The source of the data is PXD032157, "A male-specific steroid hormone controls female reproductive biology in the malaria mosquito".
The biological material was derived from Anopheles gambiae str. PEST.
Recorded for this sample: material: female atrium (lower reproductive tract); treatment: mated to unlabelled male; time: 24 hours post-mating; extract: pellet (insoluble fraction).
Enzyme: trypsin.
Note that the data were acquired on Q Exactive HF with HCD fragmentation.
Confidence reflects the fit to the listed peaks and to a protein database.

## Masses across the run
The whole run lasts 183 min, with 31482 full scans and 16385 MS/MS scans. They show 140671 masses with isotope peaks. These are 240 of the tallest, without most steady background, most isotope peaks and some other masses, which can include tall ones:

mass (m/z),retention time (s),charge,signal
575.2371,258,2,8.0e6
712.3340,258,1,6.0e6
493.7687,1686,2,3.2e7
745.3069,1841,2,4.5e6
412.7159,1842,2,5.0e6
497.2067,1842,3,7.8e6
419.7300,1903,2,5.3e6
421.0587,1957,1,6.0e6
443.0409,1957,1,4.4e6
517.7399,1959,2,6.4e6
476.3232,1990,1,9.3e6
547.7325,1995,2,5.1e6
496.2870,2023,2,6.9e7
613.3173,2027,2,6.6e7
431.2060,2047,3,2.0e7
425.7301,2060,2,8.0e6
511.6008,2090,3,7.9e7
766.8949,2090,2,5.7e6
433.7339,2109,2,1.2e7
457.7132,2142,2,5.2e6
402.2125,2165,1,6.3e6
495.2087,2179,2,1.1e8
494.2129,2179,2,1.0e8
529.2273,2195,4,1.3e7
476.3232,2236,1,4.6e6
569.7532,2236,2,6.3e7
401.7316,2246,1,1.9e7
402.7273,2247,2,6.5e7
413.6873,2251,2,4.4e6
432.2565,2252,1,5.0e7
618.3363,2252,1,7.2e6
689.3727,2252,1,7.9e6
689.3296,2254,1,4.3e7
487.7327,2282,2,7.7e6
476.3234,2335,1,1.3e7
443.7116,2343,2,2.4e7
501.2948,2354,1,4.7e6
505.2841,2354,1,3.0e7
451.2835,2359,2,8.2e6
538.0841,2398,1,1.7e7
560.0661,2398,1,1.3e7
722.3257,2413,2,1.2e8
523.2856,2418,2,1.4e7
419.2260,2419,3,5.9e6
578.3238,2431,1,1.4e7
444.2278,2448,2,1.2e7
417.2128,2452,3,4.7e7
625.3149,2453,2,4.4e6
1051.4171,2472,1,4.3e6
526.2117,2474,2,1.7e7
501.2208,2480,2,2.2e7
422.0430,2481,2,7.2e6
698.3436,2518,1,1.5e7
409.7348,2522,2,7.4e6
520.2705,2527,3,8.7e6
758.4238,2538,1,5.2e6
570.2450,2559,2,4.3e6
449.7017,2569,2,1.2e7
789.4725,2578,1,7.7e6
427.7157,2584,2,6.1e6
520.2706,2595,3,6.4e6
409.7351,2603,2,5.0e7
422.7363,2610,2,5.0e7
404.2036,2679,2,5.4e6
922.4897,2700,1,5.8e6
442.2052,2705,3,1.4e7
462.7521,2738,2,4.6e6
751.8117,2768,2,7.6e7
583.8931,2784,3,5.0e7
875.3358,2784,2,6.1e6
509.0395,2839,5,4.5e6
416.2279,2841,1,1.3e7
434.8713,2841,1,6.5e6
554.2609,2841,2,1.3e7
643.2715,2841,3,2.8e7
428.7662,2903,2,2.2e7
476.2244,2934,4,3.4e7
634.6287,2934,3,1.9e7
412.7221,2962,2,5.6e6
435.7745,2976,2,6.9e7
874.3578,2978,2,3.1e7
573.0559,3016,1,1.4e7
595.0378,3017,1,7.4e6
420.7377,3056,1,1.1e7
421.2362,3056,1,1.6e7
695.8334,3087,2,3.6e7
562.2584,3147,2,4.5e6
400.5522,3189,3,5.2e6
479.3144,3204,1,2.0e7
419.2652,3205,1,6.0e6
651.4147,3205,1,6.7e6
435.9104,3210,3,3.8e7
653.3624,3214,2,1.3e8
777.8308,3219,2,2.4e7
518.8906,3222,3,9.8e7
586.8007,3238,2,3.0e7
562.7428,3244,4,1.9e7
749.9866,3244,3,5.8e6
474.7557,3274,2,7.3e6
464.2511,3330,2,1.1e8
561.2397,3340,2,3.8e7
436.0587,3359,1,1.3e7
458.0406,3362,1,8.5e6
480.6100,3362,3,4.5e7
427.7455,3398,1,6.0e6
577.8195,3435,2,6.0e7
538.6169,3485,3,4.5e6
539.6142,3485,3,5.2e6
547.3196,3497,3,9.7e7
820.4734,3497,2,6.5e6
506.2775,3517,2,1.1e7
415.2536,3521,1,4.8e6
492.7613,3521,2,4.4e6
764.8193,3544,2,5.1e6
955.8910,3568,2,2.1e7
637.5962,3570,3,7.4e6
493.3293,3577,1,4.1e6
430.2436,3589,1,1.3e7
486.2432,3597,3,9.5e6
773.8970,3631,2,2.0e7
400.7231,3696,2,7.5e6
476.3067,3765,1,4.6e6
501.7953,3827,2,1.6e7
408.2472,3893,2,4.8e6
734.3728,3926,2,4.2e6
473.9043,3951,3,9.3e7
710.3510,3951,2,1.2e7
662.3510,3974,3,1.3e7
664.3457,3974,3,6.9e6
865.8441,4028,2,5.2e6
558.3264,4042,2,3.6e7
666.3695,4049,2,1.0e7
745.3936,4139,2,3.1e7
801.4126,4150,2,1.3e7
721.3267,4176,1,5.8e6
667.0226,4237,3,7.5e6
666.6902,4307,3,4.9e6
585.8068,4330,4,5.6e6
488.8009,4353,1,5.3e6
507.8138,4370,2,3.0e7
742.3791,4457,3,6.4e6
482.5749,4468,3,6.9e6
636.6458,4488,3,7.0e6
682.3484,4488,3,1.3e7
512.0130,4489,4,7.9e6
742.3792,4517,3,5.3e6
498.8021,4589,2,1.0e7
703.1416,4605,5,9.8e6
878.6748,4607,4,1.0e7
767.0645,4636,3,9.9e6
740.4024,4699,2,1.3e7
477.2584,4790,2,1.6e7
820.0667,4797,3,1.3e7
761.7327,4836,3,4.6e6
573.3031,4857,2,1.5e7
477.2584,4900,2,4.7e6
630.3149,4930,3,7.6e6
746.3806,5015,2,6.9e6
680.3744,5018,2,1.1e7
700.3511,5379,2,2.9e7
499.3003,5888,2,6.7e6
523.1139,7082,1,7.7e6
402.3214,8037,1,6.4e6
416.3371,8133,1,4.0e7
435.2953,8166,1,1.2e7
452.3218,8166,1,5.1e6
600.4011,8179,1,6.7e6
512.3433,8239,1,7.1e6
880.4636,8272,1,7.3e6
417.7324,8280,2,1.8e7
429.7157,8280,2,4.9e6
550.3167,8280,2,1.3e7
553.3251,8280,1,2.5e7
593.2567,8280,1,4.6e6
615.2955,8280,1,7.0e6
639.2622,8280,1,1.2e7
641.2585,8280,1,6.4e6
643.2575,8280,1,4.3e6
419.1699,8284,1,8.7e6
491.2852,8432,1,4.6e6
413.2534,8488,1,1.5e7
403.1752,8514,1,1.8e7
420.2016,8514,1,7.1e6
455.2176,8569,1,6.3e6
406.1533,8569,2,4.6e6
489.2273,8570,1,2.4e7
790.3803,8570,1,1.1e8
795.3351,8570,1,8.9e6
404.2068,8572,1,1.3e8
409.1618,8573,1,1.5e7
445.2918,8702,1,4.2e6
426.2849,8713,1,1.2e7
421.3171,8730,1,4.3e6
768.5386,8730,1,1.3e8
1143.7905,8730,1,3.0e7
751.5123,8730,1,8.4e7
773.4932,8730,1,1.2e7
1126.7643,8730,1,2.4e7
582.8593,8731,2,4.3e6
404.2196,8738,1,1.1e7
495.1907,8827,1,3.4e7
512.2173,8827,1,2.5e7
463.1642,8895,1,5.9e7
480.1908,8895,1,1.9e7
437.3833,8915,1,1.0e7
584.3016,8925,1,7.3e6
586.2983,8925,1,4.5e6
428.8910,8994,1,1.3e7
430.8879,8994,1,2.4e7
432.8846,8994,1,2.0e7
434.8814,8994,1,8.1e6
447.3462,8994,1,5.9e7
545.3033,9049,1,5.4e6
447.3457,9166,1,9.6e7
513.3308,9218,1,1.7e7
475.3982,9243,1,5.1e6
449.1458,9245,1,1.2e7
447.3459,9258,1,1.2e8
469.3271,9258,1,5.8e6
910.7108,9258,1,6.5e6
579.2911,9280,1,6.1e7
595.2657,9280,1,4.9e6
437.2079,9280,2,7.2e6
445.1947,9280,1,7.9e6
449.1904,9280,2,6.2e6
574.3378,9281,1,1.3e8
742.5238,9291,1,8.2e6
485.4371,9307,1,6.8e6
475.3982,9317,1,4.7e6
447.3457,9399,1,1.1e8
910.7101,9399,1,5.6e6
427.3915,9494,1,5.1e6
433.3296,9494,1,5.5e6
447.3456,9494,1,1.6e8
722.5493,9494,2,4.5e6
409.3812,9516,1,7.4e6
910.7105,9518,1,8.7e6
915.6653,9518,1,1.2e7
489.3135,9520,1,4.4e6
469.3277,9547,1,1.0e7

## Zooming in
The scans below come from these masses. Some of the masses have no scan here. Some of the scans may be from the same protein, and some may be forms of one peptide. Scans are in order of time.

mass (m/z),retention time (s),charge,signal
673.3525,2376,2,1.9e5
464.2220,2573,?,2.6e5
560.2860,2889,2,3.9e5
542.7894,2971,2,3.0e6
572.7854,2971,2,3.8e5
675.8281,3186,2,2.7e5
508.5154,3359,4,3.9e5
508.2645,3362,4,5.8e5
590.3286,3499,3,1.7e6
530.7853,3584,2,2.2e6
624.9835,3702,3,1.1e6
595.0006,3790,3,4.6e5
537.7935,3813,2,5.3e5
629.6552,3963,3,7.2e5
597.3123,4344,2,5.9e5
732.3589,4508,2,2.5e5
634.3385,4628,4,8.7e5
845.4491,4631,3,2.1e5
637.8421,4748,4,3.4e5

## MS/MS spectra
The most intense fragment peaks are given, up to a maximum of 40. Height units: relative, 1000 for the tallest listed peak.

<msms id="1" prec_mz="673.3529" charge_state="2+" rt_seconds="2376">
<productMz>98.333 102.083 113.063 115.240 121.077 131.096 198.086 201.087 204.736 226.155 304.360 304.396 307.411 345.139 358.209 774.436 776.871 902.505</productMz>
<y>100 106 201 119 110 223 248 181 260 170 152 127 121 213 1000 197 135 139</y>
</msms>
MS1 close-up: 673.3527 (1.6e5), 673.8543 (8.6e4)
Annotation: 198.086 b3-H2O, 201.087 AE internal, 345.139 b4, 358.209 y3, 774.436 y7, 902.505 y8
Top hit: GSAEVQTTTLPNK [90%]
From: AGAP006099-PA (1276772, Q7Q609)

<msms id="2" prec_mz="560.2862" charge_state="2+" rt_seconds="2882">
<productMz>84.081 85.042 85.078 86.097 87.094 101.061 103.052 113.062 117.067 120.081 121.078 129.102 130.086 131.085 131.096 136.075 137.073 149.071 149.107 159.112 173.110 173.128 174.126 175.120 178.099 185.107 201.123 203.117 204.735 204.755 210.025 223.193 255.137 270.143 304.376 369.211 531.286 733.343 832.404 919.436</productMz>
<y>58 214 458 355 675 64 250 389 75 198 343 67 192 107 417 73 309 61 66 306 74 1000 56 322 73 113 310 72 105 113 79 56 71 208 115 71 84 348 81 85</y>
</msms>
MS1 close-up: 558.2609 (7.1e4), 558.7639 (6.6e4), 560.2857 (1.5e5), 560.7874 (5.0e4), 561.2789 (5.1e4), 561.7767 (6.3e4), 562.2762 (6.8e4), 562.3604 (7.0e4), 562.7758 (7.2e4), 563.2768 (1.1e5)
Annotation: 86.097 immonium L/I, 173.128 a2, 175.120 y1, 201.123 b2, 270.143 b3-H2O, 369.211 b4-H2O, 531.286 y5, 733.343 y7, 832.404 y8, 919.436 y9
Top hit: SLSVSDADVAR [99%]
From: AGAP006099-PA (1276772, Q7Q609)

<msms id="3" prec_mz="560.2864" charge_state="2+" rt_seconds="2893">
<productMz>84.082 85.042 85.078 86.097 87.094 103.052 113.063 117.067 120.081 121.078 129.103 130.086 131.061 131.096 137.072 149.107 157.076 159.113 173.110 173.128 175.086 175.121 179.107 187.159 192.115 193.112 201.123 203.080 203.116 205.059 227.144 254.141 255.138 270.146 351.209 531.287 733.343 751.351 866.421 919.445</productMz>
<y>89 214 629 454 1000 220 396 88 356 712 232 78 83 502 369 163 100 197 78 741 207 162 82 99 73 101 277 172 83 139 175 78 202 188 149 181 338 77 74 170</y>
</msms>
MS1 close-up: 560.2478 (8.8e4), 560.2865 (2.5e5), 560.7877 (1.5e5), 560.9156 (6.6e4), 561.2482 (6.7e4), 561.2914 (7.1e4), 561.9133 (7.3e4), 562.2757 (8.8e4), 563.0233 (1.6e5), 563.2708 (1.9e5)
Same precursor as scan 2 and at about the same time. The peaks in common include that scan's b2, y1, y5, y7 and y9.
Annotation: 86.097 immonium L/I, 173.128 a2, 175.121 y1, 201.123 b2, 270.146 b3-H2O, 531.287 y5, 733.343 y7, 919.445 y9
Top hit: SLSVSDADVAR [90%]
From: AGAP006099-PA (1276772, Q7Q609)

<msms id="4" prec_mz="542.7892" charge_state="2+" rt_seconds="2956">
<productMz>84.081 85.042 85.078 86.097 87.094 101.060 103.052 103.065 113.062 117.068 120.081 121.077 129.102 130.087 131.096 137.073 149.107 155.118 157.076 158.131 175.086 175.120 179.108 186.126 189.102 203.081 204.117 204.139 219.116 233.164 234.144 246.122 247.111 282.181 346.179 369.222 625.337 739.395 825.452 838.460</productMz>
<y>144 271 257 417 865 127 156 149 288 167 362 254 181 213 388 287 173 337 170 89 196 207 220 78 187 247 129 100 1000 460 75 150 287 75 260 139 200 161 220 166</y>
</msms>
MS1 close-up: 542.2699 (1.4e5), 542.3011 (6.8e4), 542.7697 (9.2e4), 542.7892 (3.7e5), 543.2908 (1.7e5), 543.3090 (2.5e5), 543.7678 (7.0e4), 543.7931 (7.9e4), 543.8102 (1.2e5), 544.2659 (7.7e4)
Annotation: 84.081 immonium K-NH3, 120.081 immonium F, 129.102 y1-H2O, 130.087 y1-NH3, 219.116 a2, 234.144 y2, 247.111 b2, 282.181 b3-CH4SO, 346.179 b3, 739.395 y7, 838.460 y8
Top hit: M[Oxidation]VVTASFVSK [90%]
From: Transglutaminase (AGAP009099, D2K8K8)

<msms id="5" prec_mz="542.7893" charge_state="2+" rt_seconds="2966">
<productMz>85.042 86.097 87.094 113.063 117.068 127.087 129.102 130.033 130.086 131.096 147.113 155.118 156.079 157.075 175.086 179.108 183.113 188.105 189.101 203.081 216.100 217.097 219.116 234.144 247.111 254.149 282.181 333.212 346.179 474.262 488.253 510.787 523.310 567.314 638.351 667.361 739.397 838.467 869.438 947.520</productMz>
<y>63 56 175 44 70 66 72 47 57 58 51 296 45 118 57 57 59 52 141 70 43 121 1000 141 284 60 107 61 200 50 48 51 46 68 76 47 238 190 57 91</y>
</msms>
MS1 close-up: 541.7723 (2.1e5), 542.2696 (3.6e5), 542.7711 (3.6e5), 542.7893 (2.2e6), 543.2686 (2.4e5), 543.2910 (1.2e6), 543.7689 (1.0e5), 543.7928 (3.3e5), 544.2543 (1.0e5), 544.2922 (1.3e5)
Same precursor as scan 4 and at about the same time. Recurring here: that scan's b2, b3, y2, y7 and y8.
Annotation: 129.102 y1-H2O, 130.086 y1-NH3, 147.113 y1, 183.113 b2-CH4SO, 219.116 a2, 234.144 y2, 247.111 b2, 282.181 b3-CH4SO, 333.212 y3, 346.179 b3, 510.787 precursor-CH4SO^2+, 567.314 y5, 638.351 y6, 739.397 y7, 838.467 y8
Top hit: M[Oxidation]VVTASFVSK [99%]
From: Transglutaminase (AGAP009099, D2K8K8)

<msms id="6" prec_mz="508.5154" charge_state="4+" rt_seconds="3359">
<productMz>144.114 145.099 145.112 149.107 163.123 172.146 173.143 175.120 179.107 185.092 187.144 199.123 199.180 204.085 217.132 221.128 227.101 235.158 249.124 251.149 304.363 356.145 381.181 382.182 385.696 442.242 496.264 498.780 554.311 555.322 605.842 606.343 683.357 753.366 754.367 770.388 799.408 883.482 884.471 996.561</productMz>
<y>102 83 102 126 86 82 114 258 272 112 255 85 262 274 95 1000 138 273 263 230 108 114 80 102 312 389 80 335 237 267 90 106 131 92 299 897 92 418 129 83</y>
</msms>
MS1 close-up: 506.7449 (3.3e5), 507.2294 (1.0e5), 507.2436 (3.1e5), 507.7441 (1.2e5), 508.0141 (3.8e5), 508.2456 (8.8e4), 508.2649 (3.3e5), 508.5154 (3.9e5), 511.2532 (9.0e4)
Annotation: 175.120 y1, 185.092 SP internal, 221.128 a2, 227.101 PE internal, 249.124 b2, 356.145 PEE internal, 385.696 y6^2+, 442.242 y7^2+, 498.780 y8^2+, 554.311 y4, 555.322 y9^2+, 605.842 y10^2+, 606.343 y10^2+ 13C, 683.357 y5, 753.366 y6-NH3, 754.367 y6-NH3 13C, 770.388 y6, 883.482 y7, 996.561 y8
Top hit: TFSPEEQTLILSEHNKR with an M+2 precursor [98%]
From: Venom allergen-1 (1277030, Q7Q5I3)

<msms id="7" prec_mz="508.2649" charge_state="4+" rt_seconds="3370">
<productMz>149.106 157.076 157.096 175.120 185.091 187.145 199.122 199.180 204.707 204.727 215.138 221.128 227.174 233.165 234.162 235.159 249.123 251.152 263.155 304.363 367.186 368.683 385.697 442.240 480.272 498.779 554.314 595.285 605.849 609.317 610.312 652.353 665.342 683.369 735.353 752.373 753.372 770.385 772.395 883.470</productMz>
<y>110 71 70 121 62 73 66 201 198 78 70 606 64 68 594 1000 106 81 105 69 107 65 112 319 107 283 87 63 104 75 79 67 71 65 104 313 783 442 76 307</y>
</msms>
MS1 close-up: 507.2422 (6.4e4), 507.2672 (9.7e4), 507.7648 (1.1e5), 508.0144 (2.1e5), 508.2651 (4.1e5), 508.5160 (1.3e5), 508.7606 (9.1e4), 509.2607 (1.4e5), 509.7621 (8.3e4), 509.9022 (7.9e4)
Annotation: 157.096 SP-CO internal, 175.120 y1, 185.091 SP internal, 187.145 TL-CO internal, 199.180 LI-CO internal, 215.138 TL internal, 221.128 a2, 227.174 LI internal, 249.123 b2, 385.697 y6^2+, 442.240 y7^2+, 498.779 y8^2+, 554.314 y4, 605.849 y10^2+, 665.342 y5-H2O, 752.373 y6-H2O, 753.372 y6-NH3, 770.385 y6, 883.470 y7
Top hit: TFSPEEQTLILSEHNKR with an M+1 precursor [99%]
From: Venom allergen-1 (1277030, Q7Q5I3)

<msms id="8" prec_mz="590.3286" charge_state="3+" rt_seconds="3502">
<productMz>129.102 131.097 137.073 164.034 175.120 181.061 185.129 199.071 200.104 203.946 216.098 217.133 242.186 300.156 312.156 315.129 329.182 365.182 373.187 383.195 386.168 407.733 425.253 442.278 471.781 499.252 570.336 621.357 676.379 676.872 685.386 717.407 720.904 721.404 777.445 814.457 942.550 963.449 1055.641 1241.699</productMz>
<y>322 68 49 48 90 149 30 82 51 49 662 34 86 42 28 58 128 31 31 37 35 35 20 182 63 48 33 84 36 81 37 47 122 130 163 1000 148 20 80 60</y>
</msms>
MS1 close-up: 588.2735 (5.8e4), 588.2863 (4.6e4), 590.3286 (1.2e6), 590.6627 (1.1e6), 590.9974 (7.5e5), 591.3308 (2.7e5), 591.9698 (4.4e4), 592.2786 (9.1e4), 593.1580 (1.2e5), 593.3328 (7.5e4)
Annotation: 175.120 y1, 185.129 LA internal, 199.071 b2-NH3, 200.104 AQ internal, 216.098 b2, 242.186 LK internal, 300.156 GEL internal, 312.156 b3-NH3, 315.129 QGE internal, 329.182 b3, 373.187 PFQ internal, 383.195 b4-NH3, 386.168 AQGE internal, 407.733 y7^2+, 425.253 y4-NH3, 442.278 y4, 471.781 y8^2+, 570.336 y5, 621.357 y11^2+, 676.379 y12-H2O^2+, 676.872 y12-NH3^2+, 685.386 y12^2+, 717.407 y6, 720.904 y13^2+, 721.404 y13^2+ 13C, 777.445 y14^2+, 814.457 y7, 942.550 y8, 1055.641 y9, 1241.699 y11
Top hit: SQLAQGELKPFQPAVR [99%]
From: Venom allergen-1 (1277030, Q7Q5I3)

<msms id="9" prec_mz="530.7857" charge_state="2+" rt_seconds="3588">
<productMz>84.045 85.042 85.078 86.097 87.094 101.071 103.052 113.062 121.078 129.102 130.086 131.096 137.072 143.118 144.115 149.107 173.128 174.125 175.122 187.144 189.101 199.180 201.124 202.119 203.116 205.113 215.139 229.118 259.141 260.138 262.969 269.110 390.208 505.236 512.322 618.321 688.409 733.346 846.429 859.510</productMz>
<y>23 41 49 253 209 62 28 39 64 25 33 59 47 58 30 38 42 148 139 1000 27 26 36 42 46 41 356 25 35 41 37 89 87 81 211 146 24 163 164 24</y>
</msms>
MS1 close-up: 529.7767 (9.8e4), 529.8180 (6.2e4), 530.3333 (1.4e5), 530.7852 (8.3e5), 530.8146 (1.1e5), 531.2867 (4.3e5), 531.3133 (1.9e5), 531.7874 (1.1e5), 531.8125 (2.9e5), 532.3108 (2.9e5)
Annotation: 86.097 immonium L/I, 175.122 y1, 187.144 a2, 201.124 LD-CO internal, 215.139 b2, 229.118 LD internal, 259.141 y2-NH3, 390.208 y3, 505.236 y4, 618.321 y5, 733.346 y6, 846.429 y7
Top hit: TLLDIDNTR [99%]
From: Keratin, type I cytoskeletal 9 (KRT9, P35527, Homo sapiens) (or a close relative), a common contaminant

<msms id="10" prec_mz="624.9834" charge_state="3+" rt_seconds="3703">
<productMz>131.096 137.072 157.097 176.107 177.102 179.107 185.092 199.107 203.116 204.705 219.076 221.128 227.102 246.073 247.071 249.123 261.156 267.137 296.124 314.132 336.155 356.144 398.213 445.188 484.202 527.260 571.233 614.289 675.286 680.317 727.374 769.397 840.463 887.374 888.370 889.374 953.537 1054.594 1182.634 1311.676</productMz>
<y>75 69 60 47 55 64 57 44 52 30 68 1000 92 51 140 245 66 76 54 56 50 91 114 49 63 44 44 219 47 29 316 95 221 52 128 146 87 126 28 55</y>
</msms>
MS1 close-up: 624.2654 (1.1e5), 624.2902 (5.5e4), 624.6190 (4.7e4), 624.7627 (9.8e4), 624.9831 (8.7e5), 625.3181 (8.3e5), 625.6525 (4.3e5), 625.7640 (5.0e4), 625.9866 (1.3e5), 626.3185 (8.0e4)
Annotation: 157.097 SP-CO internal, 185.092 SP internal, 199.107 PE-CO internal, 221.128 a2, 227.102 PE internal, 249.123 b2, 261.156 y2, 296.124 SPE-H2O internal, 314.132 SPE internal, 336.155 b3, 356.144 PEE internal, 398.213 y3, 484.202 PEEQ internal, 527.260 y4, 614.289 y5, 727.374 y6, 769.397 y13^2+, 840.463 y7, 953.537 y8, 1054.594 y9, 1182.634 y10, 1311.676 y11
Top hit: TFSPEEQTLILSEHNK [99%]
From: Venom allergen-1 (1277030, Q7Q5I3)

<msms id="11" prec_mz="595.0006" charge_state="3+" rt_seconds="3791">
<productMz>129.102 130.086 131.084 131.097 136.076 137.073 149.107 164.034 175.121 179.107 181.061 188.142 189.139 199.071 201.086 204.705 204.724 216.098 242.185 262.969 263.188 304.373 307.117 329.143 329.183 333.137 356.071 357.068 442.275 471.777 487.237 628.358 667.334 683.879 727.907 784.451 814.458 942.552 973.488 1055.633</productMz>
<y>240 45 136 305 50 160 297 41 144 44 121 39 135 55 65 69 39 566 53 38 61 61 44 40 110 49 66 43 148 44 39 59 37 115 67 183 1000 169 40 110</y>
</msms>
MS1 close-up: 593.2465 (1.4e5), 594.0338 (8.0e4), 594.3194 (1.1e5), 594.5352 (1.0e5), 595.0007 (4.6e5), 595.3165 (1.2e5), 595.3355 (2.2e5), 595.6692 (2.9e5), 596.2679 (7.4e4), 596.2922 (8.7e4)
Against scan 8, this peptide measures about 14.02 Da heavier. Shared peaks include scan 8's b2, b3, y1, y4, y7, y8, y8^2+ and y9. Moved by the same mass, divided by the ion's charge: scan 8's y11^2+ to 628.358, y13^2+ to 727.907, y14^2+ to 784.451.
Annotation: 175.121 y1, 199.071 b2-NH3, 201.086 GE[Methyl] internal, 216.098 b2, 242.185 LK internal, 329.143 QGE[Methyl] internal, 329.183 b3, 442.275 y4, 471.777 y8^2+, 628.358 y11^2+, 683.879 y12-NH3^2+, 727.907 y13^2+, 784.451 y14^2+, 814.458 y7, 942.552 y8, 1055.633 y9
Top hit: SQLAQGE[Methyl]LKPFQPAVR [85%] / none of these [15%]
From: Venom allergen-1 (1277030, Q7Q5I3)

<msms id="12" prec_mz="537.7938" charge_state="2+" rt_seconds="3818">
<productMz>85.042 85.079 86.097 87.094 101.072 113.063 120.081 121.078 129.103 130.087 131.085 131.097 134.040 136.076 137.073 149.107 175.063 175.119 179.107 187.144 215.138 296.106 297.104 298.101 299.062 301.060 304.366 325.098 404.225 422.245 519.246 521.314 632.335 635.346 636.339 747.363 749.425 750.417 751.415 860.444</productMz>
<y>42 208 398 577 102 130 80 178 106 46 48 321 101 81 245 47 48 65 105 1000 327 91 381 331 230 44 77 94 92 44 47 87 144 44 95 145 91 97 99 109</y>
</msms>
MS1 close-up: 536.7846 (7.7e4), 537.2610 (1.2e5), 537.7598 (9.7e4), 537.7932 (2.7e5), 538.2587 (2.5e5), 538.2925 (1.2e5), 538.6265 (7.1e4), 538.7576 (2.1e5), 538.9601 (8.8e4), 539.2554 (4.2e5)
Against scan 9, the neutral mass is about 14.02 Da heavier. Shared peaks include scan 9's b2 and y1. Shifted by that mass: that scan's y4 to 519.246, y5 to 632.335, y6 to 747.363, y7 to 860.444.
Annotation: 86.097 immonium L/I, 175.119 y1, 187.144 a2, 215.138 b2, 519.246 y4, 632.335 y5, 747.363 y6, 860.444 y7
Top hit: TLLDID[Methyl]NTR [65%] / TLLDIDNTR[Methyl] [15%] / none of these [20%]
Positional isomers that this scan does not fully resolve.
From: Keratin, type I cytoskeletal 9 (KRT9, P35527, Homo sapiens) (or a close relative), a common contaminant, if the peptide is right

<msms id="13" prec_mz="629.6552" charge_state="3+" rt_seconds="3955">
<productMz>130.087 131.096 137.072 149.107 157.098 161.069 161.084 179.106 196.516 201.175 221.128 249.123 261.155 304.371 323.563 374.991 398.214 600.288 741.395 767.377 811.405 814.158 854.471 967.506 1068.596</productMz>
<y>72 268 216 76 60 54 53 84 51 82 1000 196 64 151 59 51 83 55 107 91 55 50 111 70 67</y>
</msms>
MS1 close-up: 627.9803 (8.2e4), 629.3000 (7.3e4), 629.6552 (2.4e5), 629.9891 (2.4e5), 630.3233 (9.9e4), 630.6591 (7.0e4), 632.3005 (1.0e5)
Annotation: 130.087 y1-NH3, 221.128 a2, 249.123 b2, 261.155 y2, 398.214 y3, 741.395 y6, 811.405 y14-NH3^2+, 854.471 y7, 1068.596 y9
Top hit: TFSPEEQTLILSE[Methyl]HNK [40%] / none of these [60%]
From: Venom allergen-1 (1277030, Q7Q5I3), if the peptide is right

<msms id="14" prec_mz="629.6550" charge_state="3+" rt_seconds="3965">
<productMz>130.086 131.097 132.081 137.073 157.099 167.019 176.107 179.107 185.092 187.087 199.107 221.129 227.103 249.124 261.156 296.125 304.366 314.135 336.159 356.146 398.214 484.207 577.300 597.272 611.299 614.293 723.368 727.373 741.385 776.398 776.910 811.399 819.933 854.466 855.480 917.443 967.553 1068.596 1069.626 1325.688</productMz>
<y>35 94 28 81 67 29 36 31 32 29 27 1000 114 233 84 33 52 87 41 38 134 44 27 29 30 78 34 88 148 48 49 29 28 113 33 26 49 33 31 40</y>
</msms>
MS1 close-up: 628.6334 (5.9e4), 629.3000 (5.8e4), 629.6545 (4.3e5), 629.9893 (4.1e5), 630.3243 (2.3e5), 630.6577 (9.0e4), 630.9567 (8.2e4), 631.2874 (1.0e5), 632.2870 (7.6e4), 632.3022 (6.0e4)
Against scan 10, this peptide measures about 14.01 Da heavier. Shared peaks include scan 10's b2, b3, y2 and y3. Shifted by that mass: that scan's y6 to 741.385, y7 to 854.466, y8 to 967.553, y9 to 1068.596, y11 to 1325.688.
Annotation: 130.086 y1-NH3, 185.092 SP internal, 199.107 PE-CO internal, 221.129 a2, 227.103 PE internal, 249.124 b2, 261.156 y2, 296.125 SPE-H2O internal, 314.135 SPE internal, 336.159 b3, 356.146 PEE internal, 398.214 y3, 723.368 y6-H2O, 741.385 y6, 776.398 y13^2+, 811.399 y14-NH3^2+, 819.933 y14^2+, 854.466 y7, 967.553 y8, 1068.596 y9, 1325.688 y11
Top hit: TFSPEEQTLILSE[Methyl]HNK [60%] / none of these [40%]
From: Venom allergen-1 (1277030, Q7Q5I3), if the peptide is right

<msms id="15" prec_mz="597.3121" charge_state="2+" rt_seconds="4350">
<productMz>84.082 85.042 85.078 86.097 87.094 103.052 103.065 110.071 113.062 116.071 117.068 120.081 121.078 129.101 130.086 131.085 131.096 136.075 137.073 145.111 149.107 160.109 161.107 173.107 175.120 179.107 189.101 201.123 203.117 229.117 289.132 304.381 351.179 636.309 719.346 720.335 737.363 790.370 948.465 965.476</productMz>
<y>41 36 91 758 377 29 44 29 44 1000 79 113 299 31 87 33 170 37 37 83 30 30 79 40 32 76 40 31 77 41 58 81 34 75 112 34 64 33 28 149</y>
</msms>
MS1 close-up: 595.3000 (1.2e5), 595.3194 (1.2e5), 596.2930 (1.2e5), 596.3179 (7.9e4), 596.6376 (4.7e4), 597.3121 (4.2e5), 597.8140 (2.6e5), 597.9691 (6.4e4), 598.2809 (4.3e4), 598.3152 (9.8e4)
Annotation: 86.097 immonium L/I, 110.071 immonium H, 116.071 y1, 201.123 DL-CO internal, 229.117 DL internal, 351.179 b3, 636.309 b6, 719.346 b7-H2O, 720.335 b7-NH3, 737.363 b7, 965.476 b9
Top hit: NVHGDLTIDIP [99%]
From: Transglutaminase (AGAP009099, D2K8K8)

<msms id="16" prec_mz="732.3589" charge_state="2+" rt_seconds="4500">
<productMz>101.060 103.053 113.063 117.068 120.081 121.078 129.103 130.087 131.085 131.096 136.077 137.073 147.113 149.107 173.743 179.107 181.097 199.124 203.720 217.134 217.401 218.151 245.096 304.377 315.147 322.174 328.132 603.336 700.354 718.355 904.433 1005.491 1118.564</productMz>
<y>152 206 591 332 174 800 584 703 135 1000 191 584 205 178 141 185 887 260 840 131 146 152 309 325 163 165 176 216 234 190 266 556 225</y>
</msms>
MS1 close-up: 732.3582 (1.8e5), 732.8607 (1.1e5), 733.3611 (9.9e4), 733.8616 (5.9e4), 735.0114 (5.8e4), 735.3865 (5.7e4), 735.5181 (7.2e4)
Annotation: 129.103 y1-H2O, 130.087 y1-NH3, 147.113 y1, 181.097 b2-CH4SO, 218.151 y2, 245.096 b2, 328.132 b3-H2O, 603.336 y5, 700.354 y6-H2O, 718.355 y6, 904.433 y7, 1005.491 y8, 1118.564 y9
Top hit: M[Oxidation]PTLTWDE[Methyl]ELAK [45%] / M[Oxidation]PTLTWDEE[Methyl]LAK [45%] / none of these [10%]
Positional isomers that this scan does not fully resolve.
From: Venom allergen-1 (1277030, Q7Q5I3)

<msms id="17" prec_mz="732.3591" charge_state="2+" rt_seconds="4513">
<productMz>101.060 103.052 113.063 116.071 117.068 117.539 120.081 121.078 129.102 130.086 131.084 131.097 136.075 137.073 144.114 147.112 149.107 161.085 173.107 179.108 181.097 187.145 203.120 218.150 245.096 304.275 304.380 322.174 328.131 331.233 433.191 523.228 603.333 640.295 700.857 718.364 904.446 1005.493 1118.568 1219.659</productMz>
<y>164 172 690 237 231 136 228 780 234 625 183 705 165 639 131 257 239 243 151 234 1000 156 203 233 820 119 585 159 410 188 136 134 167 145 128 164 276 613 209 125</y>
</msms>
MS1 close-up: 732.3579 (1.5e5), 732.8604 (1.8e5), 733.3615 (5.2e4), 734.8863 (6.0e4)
Annotation: 129.102 y1-H2O, 130.086 y1-NH3, 147.112 y1, 181.097 b2-CH4SO, 218.150 y2, 245.096 b2, 328.131 b3-H2O, 331.233 y3, 603.333 y5, 718.364 y6, 904.446 y7, 1005.493 y8, 1118.568 y9
Top hit: M[Oxidation]PTLTWDE[Methyl]ELAK [45%] / M[Oxidation]PTLTWDEE[Methyl]LAK [45%]
Positional isomers that this scan does not fully resolve.
From: Venom allergen-1 (1277030, Q7Q5I3)

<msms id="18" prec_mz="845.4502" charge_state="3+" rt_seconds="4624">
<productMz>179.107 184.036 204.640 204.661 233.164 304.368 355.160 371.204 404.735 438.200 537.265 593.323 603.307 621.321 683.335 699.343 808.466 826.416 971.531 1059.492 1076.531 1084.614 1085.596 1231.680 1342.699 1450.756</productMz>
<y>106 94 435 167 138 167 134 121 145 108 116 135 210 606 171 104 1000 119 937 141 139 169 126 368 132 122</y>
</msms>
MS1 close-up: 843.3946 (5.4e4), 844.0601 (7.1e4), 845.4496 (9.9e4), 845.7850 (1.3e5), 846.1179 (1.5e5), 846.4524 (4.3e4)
Annotation: 355.160 PAGE internal, 371.204 y3, 404.735 y7^2+, 603.307 b5-H2O, 621.321 b5, 808.466 y7, 971.531 y8, 1059.492 b10-NH3, 1076.531 b10, 1084.614 y9, 1231.680 y10, 1342.699 y11-NH3
Top hit: KYESIPAGETVQFIYPINLSHK [90%]
From: Transglutaminase (AGAP009099, D2K8K8)

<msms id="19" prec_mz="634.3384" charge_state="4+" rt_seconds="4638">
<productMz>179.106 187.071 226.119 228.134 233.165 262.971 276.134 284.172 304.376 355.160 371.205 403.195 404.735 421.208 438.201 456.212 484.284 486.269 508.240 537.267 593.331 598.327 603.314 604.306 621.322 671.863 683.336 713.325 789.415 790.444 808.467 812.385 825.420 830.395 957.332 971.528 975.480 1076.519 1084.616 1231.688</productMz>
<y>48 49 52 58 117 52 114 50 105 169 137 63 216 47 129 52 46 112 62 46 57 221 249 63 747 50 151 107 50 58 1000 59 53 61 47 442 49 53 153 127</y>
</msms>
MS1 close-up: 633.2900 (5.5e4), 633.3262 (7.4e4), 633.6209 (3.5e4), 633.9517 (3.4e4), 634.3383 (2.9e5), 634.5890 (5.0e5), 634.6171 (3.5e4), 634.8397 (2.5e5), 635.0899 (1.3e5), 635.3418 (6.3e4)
Same neutral mass as scan 18, in a different charge state and at about the same time. Shared peaks include that scan's b5, b10, y3, y7, y7^2+, y8, y9 and y10.
Annotation: 187.071 GE internal, 226.119 PAG internal, 228.134 VQ internal, 276.134 QF internal, 284.172 y2, 355.160 PAGE internal, 371.205 y3, 403.195 b3-H2O, 404.735 y7^2+, 421.208 b3, 456.212 PAGET internal, 484.284 y4, 486.269 y8^2+, 508.240 b4, 593.331 a5, 598.327 y5, 603.314 b5-H2O, 604.306 b5-NH3, 621.322 b5, 671.863 y11-NH3^2+, 789.415 b7, 790.444 y7-H2O, 808.467 y7, 971.528 y8, 975.480 b9, 1076.519 b10, 1084.616 y9, 1231.688 y10
Top hit: KYESIPAGETVQFIYPINLSHK [99%]
From: Transglutaminase (AGAP009099, D2K8K8)

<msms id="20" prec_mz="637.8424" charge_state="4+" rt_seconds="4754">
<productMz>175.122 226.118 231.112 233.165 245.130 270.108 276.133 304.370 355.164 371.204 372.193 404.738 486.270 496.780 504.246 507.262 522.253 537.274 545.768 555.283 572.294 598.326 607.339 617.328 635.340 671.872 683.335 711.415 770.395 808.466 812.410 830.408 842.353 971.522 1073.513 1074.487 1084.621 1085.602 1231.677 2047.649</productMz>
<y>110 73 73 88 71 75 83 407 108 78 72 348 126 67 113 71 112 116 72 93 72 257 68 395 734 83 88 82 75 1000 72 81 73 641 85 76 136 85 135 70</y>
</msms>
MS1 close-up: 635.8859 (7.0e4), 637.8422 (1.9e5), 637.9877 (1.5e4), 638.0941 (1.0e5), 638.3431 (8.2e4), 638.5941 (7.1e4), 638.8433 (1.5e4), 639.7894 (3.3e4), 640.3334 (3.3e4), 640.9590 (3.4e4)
Annotation: 226.118 PAG internal, 276.133 QF internal, 355.164 PAGE internal, 371.204 y3, 404.738 y7^2+, 486.270 y8^2+, 504.246 b4-H2O, 522.253 b4, 545.768 b10^2+, 598.326 y5, 607.339 y10-H2O^2+, 617.328 b5-H2O, 635.340 b5, 671.872 y11-NH3^2+, 711.415 y6, 808.466 y7, 971.522 y8, 1073.513 b10-NH3, 1084.621 y9, 1231.677 y10
Top hit: KYE[Methyl]SIPAGETVQFIYPINLSHK [35%] / none of these [65%]
From: Transglutaminase (AGAP009099, D2K8K8), if the peptide is right

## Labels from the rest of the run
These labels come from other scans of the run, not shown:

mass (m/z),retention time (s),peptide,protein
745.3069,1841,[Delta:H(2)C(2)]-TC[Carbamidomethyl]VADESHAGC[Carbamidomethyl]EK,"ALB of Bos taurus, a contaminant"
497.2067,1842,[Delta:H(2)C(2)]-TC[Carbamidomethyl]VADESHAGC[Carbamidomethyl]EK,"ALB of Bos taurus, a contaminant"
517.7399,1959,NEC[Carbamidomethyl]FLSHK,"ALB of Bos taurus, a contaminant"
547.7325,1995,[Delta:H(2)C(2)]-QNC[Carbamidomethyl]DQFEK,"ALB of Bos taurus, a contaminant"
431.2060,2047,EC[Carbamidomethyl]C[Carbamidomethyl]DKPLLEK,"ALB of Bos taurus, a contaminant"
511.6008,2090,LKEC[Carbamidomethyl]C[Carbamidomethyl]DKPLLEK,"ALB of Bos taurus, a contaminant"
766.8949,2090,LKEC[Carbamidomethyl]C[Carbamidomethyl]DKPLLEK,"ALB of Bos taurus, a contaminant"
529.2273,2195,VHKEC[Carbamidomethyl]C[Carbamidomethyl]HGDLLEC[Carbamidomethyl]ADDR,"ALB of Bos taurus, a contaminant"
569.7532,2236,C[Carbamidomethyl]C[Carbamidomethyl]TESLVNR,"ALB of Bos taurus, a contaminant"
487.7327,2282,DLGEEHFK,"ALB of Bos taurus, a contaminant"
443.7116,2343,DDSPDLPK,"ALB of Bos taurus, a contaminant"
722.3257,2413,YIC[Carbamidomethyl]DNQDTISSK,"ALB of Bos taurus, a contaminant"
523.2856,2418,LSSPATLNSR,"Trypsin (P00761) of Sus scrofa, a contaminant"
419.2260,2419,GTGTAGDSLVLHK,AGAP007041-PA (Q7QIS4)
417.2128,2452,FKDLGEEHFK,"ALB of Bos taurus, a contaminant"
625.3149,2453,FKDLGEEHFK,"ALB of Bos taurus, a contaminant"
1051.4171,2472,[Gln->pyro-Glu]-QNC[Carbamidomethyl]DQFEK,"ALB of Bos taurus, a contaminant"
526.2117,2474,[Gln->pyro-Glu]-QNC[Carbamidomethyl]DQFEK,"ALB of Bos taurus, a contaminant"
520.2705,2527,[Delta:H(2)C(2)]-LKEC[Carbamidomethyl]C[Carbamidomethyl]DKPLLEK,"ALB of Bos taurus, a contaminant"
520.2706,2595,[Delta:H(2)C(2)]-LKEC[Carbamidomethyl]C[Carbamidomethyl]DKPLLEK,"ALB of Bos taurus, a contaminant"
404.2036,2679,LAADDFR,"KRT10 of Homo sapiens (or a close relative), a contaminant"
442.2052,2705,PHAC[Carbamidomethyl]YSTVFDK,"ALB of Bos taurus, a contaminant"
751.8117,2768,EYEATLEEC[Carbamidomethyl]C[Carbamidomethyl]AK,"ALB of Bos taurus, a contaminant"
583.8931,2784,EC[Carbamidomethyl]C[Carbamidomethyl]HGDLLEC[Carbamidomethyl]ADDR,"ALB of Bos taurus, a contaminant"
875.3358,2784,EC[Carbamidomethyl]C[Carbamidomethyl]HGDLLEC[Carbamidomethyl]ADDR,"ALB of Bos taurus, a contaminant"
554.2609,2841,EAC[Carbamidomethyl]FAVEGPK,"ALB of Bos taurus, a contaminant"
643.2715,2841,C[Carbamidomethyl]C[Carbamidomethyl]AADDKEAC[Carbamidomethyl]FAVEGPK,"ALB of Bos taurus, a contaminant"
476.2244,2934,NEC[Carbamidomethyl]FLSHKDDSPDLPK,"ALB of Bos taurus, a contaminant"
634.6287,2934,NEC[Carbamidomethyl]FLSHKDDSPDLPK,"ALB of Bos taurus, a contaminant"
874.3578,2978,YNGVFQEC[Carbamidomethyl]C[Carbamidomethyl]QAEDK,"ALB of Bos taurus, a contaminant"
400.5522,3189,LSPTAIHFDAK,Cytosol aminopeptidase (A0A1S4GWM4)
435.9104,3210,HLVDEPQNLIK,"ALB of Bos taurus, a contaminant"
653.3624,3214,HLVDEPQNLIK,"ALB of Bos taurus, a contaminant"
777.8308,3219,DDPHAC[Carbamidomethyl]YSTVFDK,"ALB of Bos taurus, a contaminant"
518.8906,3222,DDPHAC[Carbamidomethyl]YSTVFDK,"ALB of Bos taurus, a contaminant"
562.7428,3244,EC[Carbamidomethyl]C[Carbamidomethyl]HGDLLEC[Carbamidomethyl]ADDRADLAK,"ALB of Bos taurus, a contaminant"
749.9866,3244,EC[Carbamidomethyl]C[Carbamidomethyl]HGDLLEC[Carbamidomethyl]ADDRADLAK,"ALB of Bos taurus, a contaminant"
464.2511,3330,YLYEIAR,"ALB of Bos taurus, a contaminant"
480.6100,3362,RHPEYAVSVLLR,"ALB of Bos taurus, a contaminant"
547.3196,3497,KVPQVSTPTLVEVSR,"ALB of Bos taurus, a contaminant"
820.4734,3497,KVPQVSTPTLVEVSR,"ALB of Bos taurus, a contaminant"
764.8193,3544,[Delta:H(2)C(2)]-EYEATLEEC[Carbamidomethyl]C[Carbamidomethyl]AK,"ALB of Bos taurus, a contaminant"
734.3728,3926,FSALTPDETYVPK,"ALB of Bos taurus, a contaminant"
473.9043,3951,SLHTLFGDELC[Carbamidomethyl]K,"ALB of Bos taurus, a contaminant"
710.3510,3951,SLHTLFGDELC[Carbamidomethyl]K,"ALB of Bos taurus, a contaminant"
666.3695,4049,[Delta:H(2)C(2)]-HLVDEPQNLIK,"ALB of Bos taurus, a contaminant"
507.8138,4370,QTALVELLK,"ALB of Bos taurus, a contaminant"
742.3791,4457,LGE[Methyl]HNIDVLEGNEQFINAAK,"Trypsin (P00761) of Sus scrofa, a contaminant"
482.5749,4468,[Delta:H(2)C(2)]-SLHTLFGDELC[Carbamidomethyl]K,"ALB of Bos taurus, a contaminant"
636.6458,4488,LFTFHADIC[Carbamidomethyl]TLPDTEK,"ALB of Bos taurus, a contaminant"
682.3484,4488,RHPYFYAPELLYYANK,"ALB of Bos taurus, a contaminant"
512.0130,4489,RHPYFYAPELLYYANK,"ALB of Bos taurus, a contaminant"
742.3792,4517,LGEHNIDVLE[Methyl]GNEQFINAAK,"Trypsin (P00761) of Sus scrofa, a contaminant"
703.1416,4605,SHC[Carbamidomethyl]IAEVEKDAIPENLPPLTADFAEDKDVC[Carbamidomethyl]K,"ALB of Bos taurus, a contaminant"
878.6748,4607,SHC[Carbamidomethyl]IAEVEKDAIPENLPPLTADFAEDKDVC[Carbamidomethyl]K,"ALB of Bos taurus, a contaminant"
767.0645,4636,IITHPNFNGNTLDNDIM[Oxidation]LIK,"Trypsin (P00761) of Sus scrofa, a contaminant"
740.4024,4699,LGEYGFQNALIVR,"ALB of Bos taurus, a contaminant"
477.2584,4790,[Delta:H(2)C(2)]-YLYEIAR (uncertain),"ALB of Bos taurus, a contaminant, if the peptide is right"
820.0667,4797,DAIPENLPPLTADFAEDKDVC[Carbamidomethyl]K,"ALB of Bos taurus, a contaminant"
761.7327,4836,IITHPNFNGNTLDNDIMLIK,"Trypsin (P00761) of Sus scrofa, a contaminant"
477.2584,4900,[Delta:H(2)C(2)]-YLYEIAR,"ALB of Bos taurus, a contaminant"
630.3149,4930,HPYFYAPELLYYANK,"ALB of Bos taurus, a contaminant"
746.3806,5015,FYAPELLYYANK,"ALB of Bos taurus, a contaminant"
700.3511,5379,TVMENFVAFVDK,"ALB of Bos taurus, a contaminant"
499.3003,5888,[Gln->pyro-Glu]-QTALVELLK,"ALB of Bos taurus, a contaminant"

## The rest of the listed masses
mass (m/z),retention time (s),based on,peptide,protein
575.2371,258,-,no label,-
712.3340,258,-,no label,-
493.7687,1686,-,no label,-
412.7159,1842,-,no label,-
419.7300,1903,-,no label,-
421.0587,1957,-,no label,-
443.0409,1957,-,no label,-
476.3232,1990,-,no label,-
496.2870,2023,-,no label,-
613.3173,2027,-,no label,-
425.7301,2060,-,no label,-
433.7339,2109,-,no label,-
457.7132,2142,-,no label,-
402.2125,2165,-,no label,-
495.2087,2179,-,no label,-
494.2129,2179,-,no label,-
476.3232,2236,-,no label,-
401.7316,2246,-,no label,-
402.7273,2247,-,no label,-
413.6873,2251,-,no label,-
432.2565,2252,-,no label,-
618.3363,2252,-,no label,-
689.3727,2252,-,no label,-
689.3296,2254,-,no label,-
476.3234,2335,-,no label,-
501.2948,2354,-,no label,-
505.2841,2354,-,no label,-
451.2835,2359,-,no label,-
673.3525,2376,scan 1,GSAEVQTTTLPNK,AGAP006099-PA (Q7Q609)
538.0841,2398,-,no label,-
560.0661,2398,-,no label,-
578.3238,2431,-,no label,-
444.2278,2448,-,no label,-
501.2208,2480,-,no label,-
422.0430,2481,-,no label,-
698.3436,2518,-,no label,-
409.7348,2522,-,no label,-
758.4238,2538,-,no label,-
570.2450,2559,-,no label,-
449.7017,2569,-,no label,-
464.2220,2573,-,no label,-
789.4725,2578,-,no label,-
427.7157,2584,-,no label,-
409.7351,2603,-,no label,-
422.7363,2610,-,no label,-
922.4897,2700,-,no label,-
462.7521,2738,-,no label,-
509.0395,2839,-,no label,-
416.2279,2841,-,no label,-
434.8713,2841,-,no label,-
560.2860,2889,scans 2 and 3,SLSVSDADVAR,AGAP006099-PA (Q7Q609)
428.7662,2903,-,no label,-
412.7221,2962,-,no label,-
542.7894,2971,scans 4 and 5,M[Oxidation]VVTASFVSK,Transglutaminase (D2K8K8)
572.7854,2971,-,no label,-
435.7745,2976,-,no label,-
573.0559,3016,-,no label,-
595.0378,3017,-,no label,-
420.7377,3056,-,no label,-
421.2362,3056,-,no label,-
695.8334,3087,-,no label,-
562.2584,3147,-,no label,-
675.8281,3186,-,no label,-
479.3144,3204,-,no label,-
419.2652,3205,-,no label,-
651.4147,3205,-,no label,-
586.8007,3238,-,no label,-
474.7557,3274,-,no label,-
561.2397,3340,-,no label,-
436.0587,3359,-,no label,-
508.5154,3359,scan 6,TFSPEEQTLILSEHNKR with an M+2 precursor,Venom allergen-1 (Q7Q5I3)
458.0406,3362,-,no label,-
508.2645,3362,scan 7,TFSPEEQTLILSEHNKR with an M+1 precursor,Venom allergen-1 (Q7Q5I3)
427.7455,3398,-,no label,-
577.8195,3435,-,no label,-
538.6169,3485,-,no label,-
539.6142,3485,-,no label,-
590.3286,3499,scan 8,SQLAQGELKPFQPAVR,Venom allergen-1 (Q7Q5I3)
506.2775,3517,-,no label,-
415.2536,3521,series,"likely an ethoxylated polymer, one of a series with steps of C2H4O",-
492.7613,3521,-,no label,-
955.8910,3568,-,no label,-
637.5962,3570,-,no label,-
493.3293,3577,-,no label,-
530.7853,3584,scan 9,TLLDIDNTR,"KRT9 of Homo sapiens (or a close relative), a contaminant"
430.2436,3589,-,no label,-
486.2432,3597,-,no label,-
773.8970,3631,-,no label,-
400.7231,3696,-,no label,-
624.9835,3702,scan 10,TFSPEEQTLILSEHNK,Venom allergen-1 (Q7Q5I3)
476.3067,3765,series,"likely an ethoxylated polymer, one of a series with steps of C2H4O",-
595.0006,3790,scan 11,SQLAQGE[Methyl]LKPFQPAVR,Venom allergen-1 (Q7Q5I3)
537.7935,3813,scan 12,TLLDID[Methyl]NTR (uncertain),"KRT9 of Homo sapiens (or a close relative), a contaminant, if the peptide is right"
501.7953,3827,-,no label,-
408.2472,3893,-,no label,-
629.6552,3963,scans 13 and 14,TFSPEEQTLILSE[Methyl]HNK (uncertain),"Venom allergen-1 (Q7Q5I3), if the peptide is right"
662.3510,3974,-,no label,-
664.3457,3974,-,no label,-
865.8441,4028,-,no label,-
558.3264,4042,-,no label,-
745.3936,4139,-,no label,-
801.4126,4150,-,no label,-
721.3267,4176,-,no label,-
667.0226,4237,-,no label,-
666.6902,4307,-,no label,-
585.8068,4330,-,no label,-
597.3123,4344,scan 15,NVHGDLTIDIP,Transglutaminase (D2K8K8)
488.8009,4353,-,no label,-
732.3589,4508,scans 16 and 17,M[Oxidation]PTLTWDE[Methyl]ELAK (site uncertain),Venom allergen-1 (Q7Q5I3)
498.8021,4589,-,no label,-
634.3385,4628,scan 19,KYESIPAGETVQFIYPINLSHK,Transglutaminase (D2K8K8)
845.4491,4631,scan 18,KYESIPAGETVQFIYPINLSHK,Transglutaminase (D2K8K8)
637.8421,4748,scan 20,KYE[Methyl]SIPAGETVQFIYPINLSHK (only a guess),"Transglutaminase (D2K8K8), if the peptide is right"
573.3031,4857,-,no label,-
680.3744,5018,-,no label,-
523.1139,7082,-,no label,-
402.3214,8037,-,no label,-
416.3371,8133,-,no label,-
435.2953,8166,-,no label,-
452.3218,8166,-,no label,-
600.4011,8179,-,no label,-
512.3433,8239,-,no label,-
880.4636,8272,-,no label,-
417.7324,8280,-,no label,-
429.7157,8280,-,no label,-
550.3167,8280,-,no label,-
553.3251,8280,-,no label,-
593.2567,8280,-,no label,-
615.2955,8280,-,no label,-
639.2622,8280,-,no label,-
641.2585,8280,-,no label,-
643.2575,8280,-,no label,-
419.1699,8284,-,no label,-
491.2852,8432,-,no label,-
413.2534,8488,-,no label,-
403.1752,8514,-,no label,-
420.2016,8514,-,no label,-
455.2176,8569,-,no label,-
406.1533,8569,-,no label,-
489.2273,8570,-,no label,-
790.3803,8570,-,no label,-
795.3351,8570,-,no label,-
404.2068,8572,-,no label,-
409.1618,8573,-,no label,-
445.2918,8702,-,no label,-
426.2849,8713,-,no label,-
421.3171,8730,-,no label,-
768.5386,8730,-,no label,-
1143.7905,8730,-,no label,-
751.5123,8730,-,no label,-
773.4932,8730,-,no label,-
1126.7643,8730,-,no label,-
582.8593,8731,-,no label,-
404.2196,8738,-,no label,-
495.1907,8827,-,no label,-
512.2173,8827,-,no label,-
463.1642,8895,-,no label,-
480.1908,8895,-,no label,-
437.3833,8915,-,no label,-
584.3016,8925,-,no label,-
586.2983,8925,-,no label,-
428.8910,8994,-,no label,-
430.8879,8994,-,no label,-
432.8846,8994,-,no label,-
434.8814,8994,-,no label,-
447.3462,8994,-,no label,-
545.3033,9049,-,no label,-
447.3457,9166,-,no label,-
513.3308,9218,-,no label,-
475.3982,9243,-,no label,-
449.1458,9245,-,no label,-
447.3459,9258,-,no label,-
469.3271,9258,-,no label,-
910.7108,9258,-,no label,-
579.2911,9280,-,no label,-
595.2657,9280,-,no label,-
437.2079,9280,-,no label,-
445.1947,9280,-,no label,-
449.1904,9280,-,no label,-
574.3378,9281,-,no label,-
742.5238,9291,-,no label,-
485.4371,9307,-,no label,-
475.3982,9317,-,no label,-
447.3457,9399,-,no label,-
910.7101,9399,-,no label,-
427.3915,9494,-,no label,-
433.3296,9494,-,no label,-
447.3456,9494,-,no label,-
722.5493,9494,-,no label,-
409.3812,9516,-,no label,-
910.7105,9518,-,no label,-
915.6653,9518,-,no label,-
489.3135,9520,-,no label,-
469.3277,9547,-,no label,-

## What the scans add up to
- Scans 1, 2 and 3: 2 peptides of AGAP006099-PA (1276772, Q7Q609). These scans cover residues 31-43 and 348-358 of its 439 residues.
- Scans 4, 5, 15, 18 and 19: 3 peptides of Transglutaminase (AGAP009099, D2K8K8). These scans cover residues 701-722, 725-734 and 738-748 of its 748 residues. Scan 20 may belong here too.
- Scans 6, 7, 8, 10, 11, 16 and 17: 4 peptides of Venom allergen-1 (1277030, Q7Q5I3). These scans cover residues 61-77 and 79-106 of its 266 residues. Scans 13 and 14 may belong here too.